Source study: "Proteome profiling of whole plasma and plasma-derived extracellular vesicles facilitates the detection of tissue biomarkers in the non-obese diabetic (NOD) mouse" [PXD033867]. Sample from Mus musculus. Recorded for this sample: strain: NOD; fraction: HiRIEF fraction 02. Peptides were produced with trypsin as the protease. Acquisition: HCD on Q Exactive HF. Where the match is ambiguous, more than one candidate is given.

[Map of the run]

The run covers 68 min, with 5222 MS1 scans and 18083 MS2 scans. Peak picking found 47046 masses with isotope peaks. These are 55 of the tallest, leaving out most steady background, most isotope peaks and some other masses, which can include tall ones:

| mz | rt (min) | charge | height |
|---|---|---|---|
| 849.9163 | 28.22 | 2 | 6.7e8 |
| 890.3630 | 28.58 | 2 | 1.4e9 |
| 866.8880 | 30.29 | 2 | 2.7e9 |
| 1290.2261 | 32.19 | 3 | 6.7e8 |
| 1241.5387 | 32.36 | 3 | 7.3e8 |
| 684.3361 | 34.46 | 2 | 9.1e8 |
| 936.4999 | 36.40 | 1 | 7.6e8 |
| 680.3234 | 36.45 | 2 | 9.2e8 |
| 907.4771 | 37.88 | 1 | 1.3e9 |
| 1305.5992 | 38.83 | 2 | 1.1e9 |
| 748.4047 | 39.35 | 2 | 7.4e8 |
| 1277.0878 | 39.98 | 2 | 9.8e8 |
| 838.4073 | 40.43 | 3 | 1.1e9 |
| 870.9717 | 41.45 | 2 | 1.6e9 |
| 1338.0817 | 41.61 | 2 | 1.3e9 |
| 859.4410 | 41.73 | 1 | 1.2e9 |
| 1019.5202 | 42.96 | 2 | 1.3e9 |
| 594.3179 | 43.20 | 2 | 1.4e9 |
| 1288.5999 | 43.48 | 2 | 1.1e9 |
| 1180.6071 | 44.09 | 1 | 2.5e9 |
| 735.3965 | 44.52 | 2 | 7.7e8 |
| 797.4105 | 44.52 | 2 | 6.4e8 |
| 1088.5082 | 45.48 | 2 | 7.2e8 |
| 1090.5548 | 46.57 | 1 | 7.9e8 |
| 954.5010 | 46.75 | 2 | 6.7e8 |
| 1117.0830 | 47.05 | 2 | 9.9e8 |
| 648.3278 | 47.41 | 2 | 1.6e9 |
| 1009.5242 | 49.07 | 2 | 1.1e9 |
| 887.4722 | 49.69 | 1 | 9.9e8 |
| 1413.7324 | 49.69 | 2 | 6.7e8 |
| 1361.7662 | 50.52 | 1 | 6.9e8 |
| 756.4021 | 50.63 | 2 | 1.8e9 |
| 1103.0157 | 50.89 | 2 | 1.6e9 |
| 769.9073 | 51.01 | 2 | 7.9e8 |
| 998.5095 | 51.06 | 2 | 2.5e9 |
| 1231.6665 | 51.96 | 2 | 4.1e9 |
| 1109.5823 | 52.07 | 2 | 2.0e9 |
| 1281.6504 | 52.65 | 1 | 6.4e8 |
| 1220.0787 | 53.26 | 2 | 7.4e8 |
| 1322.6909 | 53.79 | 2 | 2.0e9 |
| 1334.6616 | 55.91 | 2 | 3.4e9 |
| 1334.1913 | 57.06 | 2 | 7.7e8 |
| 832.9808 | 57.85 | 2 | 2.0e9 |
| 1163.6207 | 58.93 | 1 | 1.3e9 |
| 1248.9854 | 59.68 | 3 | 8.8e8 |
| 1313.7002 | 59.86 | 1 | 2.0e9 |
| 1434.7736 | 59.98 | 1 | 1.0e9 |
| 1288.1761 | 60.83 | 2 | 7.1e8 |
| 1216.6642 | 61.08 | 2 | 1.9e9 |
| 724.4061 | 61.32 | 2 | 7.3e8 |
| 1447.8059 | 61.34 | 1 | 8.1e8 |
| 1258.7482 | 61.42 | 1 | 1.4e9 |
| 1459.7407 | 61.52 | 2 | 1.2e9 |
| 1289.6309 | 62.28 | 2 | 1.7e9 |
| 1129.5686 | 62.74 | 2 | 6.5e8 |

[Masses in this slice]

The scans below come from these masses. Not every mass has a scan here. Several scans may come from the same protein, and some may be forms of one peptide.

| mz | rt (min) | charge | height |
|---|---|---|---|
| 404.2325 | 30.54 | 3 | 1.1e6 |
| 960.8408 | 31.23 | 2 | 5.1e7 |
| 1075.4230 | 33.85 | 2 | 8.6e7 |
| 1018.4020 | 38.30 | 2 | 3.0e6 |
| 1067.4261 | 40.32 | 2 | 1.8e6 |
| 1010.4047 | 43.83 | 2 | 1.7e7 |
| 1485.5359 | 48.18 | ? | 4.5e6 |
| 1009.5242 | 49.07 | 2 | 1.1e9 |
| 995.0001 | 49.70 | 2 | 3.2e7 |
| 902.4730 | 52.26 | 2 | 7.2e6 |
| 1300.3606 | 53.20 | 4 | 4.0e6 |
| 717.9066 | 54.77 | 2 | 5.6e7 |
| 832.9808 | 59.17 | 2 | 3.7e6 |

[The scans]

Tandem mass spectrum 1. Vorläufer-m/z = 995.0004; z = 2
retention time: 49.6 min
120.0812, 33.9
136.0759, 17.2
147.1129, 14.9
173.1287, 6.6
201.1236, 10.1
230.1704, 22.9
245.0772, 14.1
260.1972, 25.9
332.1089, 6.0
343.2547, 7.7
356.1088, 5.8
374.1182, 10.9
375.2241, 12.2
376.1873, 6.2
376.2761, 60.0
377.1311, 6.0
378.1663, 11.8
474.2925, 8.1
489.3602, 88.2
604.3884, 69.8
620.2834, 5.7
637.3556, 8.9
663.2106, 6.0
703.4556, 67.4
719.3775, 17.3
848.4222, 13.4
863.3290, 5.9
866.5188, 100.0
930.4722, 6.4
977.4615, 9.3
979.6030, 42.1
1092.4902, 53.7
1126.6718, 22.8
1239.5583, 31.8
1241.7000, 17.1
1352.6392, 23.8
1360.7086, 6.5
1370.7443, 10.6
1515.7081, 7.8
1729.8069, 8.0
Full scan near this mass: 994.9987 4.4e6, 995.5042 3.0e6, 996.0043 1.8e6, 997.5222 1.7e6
Annotation:
120.0812  immonium F
136.0759  immonium Y
173.1287  a2+
201.1236  b2+
230.1704  cleaved tag
245.0772  int(DE)
332.1089  int(SDE)
356.1088  int(DEE-H2O)
374.1182  int(DEE)
376.1873  int(DFL)
376.2761  y1+
377.1311  int(SSSD)
378.1663  int(YVD)
489.3602  y2+
604.3884  y3+
703.4556  y4+
863.3290  b8+
866.5188  y5+
979.6030  y6+
1126.6718  y7+
1241.7000  y8+
1370.7443  y9+
Top hit: LSSSDEEDFLYVDIK[TMT6plex]
How sure: 99%
Source protein: Murinoglobulin-1 (Mug1, P28665)

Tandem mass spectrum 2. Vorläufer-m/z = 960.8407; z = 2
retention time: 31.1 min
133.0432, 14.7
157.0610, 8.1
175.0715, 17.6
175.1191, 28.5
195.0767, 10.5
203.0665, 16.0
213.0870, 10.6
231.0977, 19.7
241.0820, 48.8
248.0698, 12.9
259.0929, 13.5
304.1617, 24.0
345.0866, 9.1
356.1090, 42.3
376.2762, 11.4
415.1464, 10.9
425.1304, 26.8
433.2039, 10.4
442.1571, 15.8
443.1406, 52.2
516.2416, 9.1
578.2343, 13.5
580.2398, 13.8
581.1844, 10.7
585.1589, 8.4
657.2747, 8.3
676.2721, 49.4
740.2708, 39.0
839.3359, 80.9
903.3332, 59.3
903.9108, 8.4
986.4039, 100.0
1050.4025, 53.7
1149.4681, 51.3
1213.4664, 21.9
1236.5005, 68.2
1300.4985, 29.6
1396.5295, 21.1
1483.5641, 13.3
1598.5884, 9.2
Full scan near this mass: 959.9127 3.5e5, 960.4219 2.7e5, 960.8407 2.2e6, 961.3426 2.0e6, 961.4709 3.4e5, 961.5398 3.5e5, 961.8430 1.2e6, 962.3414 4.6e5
Annotation:
133.0432  immonium C(cam)
175.0715  int(DS-CO)
175.1191  y1+
203.0665  int(DS)
231.0977  a2+
241.0820  b2-H2O+
248.0698  int(SC[Carbamidomethyl])
259.0929  b2+
304.1617  y2+
356.1090  b3-H2O+
433.2039  y3+
443.1406  b4-H2O+
516.2416  y4-CH4SO+
580.2398  y4+
676.2721  y5-CH4SO+
740.2708  y5+
839.3359  y6-CH4SO+
903.3332  y6+
986.4039  y7-CH4SO+
1050.4025  y7+
1149.4681  y8-CH4SO+
1213.4664  y8+
1236.5005  y9-CH4SO+
1300.4985  y9+
1396.5295  y10-CH4SO+
1483.5641  y11-CH4SO+
1598.5884  y12-CH4SO+
Top hit: EEDSC[Carbamidomethyl]SYFYC[Carbamidomethyl]M[Oxidation]EER
How sure: 99%
Source protein: Murinoglobulin-1 (Mug1, P28665)

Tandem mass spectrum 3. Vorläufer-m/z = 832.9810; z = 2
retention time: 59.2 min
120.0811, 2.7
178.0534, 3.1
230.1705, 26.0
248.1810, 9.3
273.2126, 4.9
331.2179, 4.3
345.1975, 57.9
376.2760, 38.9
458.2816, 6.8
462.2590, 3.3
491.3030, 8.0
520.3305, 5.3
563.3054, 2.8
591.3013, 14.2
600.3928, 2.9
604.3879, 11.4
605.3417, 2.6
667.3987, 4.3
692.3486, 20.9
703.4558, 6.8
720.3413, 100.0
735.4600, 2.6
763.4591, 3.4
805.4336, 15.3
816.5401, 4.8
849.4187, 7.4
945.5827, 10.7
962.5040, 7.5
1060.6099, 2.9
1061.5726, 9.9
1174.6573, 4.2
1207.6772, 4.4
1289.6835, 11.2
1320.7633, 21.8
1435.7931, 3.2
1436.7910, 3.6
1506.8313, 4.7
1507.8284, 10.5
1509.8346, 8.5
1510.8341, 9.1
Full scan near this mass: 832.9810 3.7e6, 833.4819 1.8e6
Annotation:
120.0811  immonium F
230.1705  cleaved tag
345.1975  b1+
376.2760  y1+
458.2816  b2+
491.3030  y2+
604.3879  y3+
703.4558  y4+
816.5401  y5+
849.4187  b5+
945.5827  y6+
962.5040  b6+
1060.6099  y7+
1061.5726  b7+
1174.6573  b8+
1207.6772  y8+
1289.6835  b9+
1320.7633  y9+
Top hit: [TMT6plex]-N[Deamidated]LFDELVLDK[TMT6plex]
How sure: 99%
Source protein: Murinoglobulin-1 (Mug1, P28665)

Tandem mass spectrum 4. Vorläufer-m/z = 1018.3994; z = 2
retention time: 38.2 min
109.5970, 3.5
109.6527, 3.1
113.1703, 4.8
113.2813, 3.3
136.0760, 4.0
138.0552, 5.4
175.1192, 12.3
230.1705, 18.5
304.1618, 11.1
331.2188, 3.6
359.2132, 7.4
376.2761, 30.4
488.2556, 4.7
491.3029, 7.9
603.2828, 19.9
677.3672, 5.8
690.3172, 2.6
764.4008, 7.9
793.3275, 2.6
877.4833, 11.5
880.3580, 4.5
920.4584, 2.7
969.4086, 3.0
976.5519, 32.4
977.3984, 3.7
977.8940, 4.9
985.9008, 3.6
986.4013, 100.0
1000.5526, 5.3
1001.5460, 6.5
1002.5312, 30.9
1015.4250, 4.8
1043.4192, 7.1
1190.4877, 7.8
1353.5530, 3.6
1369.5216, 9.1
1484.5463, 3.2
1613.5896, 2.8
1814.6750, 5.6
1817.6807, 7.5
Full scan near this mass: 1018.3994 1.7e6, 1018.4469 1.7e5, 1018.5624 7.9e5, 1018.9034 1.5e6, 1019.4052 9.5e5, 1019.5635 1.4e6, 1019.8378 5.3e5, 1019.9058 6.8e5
Annotation:
136.0760  immonium Y
175.1192  y1+
230.1705  cleaved tag
304.1618  y2+
331.2188  a1+
359.2132  b1+
488.2556  b2+
603.2828  b3+
690.3172  b4+
793.3275  b5+
880.3580  b6+
986.4013  parent-CH4SO++
1015.4250  a7+
1043.4192  b7+
1190.4877  b8+
1353.5530  b9+
1369.5216  y11-CH4SO+
1484.5463  y12-CH4SO+
1613.5896  y13-CH4SO+
Top hit: [TMT6plex]-EEDSCSYFYCM[Oxidation]EER
How sure: 99%
Source protein: Murinoglobulin-1 (Mug1, P28665)

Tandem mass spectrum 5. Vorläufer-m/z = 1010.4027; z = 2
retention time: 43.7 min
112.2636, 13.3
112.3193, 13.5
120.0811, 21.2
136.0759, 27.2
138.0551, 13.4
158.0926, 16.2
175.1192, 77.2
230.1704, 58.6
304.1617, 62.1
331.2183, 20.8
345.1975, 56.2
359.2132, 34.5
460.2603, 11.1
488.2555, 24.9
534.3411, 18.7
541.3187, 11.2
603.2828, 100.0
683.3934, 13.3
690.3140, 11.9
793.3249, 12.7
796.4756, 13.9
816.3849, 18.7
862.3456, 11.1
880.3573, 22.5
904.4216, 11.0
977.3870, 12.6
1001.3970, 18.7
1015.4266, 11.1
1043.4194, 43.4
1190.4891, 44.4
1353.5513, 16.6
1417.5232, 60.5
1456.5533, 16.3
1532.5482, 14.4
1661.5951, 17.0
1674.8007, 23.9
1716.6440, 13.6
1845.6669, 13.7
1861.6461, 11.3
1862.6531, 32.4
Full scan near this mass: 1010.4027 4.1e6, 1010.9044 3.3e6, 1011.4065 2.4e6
Against scan 4, the neutral mass is about 15.99 Da lighter. Shared peaks include scan 4's b4+, b5+, b6+, b7+, b8+, b9+, y1+ and y2+.
Annotation:
120.0811  immonium F
136.0759  immonium Y
158.0926  y1-NH3+
175.1192  y1+
230.1704  cleaved tag
304.1617  y2+
331.2183  a1+
359.2132  b1+
460.2603  a2+
488.2555  b2+
603.2828  b3+
690.3140  b4+
793.3249  b5+
862.3456  b6-H2O+
880.3573  b6+
977.3870  y7+
1001.3970  parent-H2O++
1015.4266  a7+
1043.4194  b7+
1190.4891  b8+
1353.5513  b9+
1417.5232  y11+
1456.5533  b10+
1532.5482  y12+
1661.5951  y13+
1716.6440  b12+
Top hit: [TMT6plex]-EEDSCSYFYCMEER
How sure: 99%
Source protein: Murinoglobulin-1 (Mug1, P28665)

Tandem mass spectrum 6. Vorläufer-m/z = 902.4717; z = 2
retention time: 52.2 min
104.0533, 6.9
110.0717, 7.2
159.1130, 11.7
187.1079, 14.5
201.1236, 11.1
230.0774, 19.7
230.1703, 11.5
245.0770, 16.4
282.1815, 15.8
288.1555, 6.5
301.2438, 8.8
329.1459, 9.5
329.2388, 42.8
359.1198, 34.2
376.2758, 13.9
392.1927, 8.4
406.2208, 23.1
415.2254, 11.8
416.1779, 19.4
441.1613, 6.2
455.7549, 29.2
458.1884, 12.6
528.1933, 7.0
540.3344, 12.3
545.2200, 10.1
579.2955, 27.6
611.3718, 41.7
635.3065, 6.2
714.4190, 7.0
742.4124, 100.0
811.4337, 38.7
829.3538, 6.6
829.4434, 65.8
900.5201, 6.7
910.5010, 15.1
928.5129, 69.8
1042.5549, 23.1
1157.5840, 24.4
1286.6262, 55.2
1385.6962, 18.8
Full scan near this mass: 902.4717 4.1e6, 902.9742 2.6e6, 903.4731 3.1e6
Annotation:
104.0533  immonium M
159.1130  int(SV-CO)
187.1079  int(SV)
201.1236  y2-H2O+
230.0774  int(ND)
230.1703  cleaved tag
245.0770  int(DE)
288.1555  y3-H2O+
301.2438  a1+
329.1459  int(VND)
329.2388  b1+
359.1198  int(NDE)
416.1779  int(SVND)
458.1884  int(VNDE)
540.3344  b3+
611.3718  b4+
714.4190  a5+
742.4124  b5+
811.4337  b6-H2O+
829.4434  b6+
900.5201  a7+
910.5010  b7-H2O+
928.5129  b7+
1042.5549  b8+
1157.5840  b9+
1286.6262  b10+
1385.6962  b11+
Top hit: [TMT6plex]-VPNAMSVNDEVLSVT
How sure: 99%
Source protein: Murinoglobulin-1 (Mug1, P28665)

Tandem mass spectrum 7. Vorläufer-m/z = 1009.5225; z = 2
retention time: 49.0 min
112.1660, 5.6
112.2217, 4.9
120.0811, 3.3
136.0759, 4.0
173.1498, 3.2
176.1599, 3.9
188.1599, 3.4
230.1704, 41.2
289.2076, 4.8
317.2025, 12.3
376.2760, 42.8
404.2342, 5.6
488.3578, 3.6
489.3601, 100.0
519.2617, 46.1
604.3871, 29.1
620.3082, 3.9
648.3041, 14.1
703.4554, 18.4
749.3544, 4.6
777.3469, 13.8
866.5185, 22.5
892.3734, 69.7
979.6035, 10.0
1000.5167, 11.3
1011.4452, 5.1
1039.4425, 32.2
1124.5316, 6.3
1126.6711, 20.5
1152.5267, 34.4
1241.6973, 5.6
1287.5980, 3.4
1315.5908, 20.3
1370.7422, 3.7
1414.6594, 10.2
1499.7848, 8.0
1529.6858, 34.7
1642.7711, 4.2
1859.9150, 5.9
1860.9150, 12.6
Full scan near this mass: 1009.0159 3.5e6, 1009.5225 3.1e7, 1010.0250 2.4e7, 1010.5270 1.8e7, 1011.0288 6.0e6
Relative to scan 1, the neutral mass is about 29.04 Da heavier. Recurring here: scan 1's y2+, y3+, y4+, y5+, y6+, y7+, y8+ and y9+. Shifted by that mass: that scan's b8+ to 892.3734 (b6+ here).
Annotation:
120.0811  immonium F
136.0759  immonium Y
230.1704  cleaved tag
289.2076  a1+
317.2025  b1+
376.2760  y1+
404.2342  b2+
489.3601  y2+
519.2617  b3+
604.3871  y3+
620.3082  a4+
648.3041  b4+
703.4554  y4+
749.3544  a5+
777.3469  b5+
866.5185  y5+
892.3734  b6+
979.6035  y6+
1000.5167  parent-H2O++
1011.4452  a7+
1039.4425  b7+
1124.5316  a8+
1126.6711  y7+
1152.5267  b8+
1241.6973  y8+
1287.5980  a9+
1315.5908  b9+
1370.7422  y9+
1414.6594  b10+
1499.7848  y10+
1529.6858  b11+
1642.7711  b12+
Top hit: [TMT6plex]-SSDEEDFLYVDIK[TMT6plex]
How sure: 99%
Source protein: Murinoglobulin-1 (Mug1, P28665)

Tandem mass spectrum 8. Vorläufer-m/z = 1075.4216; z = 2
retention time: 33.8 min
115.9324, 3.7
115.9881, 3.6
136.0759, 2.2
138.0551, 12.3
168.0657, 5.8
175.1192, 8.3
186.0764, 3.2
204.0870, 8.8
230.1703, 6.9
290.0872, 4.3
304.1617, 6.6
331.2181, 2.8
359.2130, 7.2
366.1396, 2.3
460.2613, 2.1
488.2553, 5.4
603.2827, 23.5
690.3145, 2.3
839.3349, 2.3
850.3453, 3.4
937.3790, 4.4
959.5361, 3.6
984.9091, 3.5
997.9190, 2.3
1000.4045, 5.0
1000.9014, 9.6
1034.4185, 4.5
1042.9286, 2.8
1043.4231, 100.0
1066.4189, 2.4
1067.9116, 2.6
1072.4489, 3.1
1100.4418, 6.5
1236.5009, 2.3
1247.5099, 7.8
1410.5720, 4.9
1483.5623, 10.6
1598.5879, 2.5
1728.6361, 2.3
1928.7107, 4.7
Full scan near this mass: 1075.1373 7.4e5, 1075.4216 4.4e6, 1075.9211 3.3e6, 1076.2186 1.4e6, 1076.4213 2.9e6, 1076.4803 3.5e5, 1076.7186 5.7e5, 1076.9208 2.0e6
Relative to scan 4, the neutral mass is about 114.04 Da heavier. Recurring here: that scan's b1+, b2+, b3+, b4+, y1+ and y2+.
Annotation:
136.0759  immonium Y
175.1192  y1+
230.1703  cleaved tag
304.1617  y2+
331.2181  a1+
359.2130  b1+
460.2613  a2+
488.2553  b2+
603.2827  b3+
690.3145  b4+
839.3349  y6-CH4SO+
850.3453  b5+
937.3790  b6+
1043.4231  parent-CH4SO++
1066.4189  parent-H2O++
1072.4489  a7+
1100.4418  b7+
1236.5009  y9-CH4SO+
1247.5099  b8+
1410.5720  b9+
1483.5623  y11-CH4SO+
1598.5879  y12-CH4SO+
Top hit: [TMT6plex]-EEDSC[Carbamidomethyl]SYFYC[Carbamidomethyl]M[Oxidation]EER
How sure: 99%
Source protein: Murinoglobulin-1 (Mug1, P28665)

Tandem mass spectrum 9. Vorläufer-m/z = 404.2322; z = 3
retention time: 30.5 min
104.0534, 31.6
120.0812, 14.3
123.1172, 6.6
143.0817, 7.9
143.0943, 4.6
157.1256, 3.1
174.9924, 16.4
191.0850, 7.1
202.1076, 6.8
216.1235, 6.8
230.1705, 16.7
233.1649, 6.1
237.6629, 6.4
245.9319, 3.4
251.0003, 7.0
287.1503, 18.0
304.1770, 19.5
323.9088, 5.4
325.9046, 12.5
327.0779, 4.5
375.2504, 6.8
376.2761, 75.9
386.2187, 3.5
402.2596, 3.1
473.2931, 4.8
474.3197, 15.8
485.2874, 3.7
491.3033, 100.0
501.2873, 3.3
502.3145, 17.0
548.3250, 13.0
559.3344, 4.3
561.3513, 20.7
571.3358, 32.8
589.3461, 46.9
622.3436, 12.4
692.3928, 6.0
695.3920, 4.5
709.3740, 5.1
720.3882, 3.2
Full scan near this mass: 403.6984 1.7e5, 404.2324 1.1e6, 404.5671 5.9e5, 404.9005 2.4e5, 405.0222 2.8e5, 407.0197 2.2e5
Annotation:
104.0534  immonium M
120.0812  immonium F
230.1705  cleaved tag
287.1503  b2-NH3+
304.1770  b2+
375.2504  a3+
376.2761  y1+
386.2187  b3-NH3+
473.2931  y2-H2O+
474.3197  a4+
485.2874  b4-NH3+
491.3033  y2+
502.3145  b4+
561.3513  a5+
571.3358  b5-H2O+
589.3461  b5+
622.3436  y3+
692.3928  a6+
709.3740  y4+
720.3882  b6+
Top hit: FRVVSMDK[TMT6plex]
How sure: 99%
Source protein: Murinoglobulin-1 (Mug1, P28665) (or a close relative)

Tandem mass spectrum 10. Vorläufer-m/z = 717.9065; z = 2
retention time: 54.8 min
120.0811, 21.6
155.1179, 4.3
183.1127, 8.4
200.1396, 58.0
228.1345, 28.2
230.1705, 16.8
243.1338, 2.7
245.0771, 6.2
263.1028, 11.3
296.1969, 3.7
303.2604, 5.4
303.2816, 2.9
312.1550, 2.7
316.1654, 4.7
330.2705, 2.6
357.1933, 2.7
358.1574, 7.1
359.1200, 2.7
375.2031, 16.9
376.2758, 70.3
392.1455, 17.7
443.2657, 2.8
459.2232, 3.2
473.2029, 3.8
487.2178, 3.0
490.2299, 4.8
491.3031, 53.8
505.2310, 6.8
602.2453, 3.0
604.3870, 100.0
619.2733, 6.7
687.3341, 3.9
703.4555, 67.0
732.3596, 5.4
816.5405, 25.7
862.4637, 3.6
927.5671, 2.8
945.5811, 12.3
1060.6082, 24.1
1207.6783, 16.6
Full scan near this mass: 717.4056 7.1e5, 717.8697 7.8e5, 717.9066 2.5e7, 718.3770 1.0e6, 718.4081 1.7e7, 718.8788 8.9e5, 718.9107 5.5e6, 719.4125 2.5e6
Against scan 3, this peptide measures about 230.15 Da lighter. The peaks in common include that scan's y1+, y2+, y3+, y4+, y5+, y6+, y7+ and y8+. Moved by the same mass: that scan's b2+ to 228.1345, b5+ to 619.2733, b6+ to 732.3596.
Annotation:
120.0811  immonium F
200.1396  a2+
228.1345  b2+
230.1705  cleaved tag
243.1338  int(EL)
245.0771  int(DE)
263.1028  int(FD)
357.1933  b3-H2O+
375.2031  b3+
376.2758  y1+
392.1455  int(FDE)
473.2029  b4-NH3+
490.2299  b4+
491.3031  y2+
505.2310  int(LFDE)
602.2453  b5-NH3+
604.3870  y3+
619.2733  b5+
703.4555  y4+
732.3596  b6+
816.5405  y5+
927.5671  y6-H2O+
945.5811  y6+
1060.6082  y7+
1207.6783  y8+
Top hit: NLFDELVLDK[TMT6plex]
How sure: 99%
Source protein: Murinoglobulin-1 (Mug1, P28665)

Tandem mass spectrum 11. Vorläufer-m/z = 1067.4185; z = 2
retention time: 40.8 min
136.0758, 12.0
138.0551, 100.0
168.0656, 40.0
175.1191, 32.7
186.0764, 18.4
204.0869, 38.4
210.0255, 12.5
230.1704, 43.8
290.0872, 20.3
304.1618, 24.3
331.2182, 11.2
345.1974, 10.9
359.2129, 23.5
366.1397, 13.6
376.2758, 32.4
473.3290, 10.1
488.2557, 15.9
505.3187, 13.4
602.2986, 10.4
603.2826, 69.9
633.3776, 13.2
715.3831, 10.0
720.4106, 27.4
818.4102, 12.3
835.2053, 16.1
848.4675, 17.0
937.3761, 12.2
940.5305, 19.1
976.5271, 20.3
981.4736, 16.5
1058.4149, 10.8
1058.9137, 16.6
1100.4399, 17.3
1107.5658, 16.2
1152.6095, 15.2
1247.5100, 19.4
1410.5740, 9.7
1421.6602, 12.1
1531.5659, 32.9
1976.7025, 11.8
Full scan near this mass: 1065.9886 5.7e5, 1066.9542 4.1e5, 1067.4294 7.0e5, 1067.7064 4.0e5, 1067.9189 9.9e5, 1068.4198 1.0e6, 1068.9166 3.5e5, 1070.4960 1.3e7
Against scan 5, the neutral mass is about 114.03 Da heavier. Recurring here: scan 5's b1+, b2+, b3+, y1+ and y2+. Shifted by that mass: scan 5's y11+ to 1531.5659.
Annotation:
136.0758  immonium Y
175.1191  y1+
230.1704  cleaved tag
304.1618  y2+
331.2182  a1+
359.2129  b1+
488.2557  b2+
603.2826  b3+
937.3761  b6+
1058.4149  parent-H2O++
1058.9137  parent-NH3++
1100.4399  b7+
1247.5100  b8+
1410.5740  b9+
1531.5659  y11+
Top hit: [TMT6plex]-EEDSC[Carbamidomethyl]SYFYC[Carbamidomethyl]MEER
How sure: 90%
Source protein: Murinoglobulin-1 (Mug1, P28665)

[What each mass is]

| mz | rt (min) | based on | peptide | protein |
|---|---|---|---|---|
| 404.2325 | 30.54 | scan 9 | FRVVSMDK[TMT6plex] | Mug1 (or a close relative) |
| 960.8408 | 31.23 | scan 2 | EEDSC[Carbamidomethyl]SYFYC[Carbamidomethyl]M[Oxidation]EER | Mug1 |
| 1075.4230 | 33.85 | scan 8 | [TMT6plex]-EEDSC[Carbamidomethyl]SYFYC[Carbamidomethyl]M[Oxidation]EER | Mug1 |
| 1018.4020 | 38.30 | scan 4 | [TMT6plex]-EEDSCSYFYCM[Oxidation]EER | Mug1 |
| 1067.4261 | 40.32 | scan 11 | [TMT6plex]-EEDSC[Carbamidomethyl]SYFYC[Carbamidomethyl]MEER | Mug1 |
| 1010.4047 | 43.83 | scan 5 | [TMT6plex]-EEDSCSYFYCMEER | Mug1 |
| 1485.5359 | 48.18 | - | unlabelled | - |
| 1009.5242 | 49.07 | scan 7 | [TMT6plex]-SSDEEDFLYVDIK[TMT6plex] | Mug1 |
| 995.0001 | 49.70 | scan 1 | LSSSDEEDFLYVDIK[TMT6plex] | Mug1 |
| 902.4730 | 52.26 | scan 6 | [TMT6plex]-VPNAMSVNDEVLSVT | Mug1 |
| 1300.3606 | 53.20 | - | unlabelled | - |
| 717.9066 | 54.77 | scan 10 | NLFDELVLDK[TMT6plex] | Mug1 |
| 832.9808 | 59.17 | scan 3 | [TMT6plex]-N[Deamidated]LFDELVLDK[TMT6plex] | Mug1 |

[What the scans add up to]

- Scans 1, 2, 3, 4, 5, 6, 7, 8, 9, 10 and 11: 6 peptides of Murinoglobulin-1 (Mug1, P28665). These scans cover residues 72-81, 94-108, 146-153, 235-249 and 417-430 of its 1476 residues. 1 of the peptides could also come from a close relative.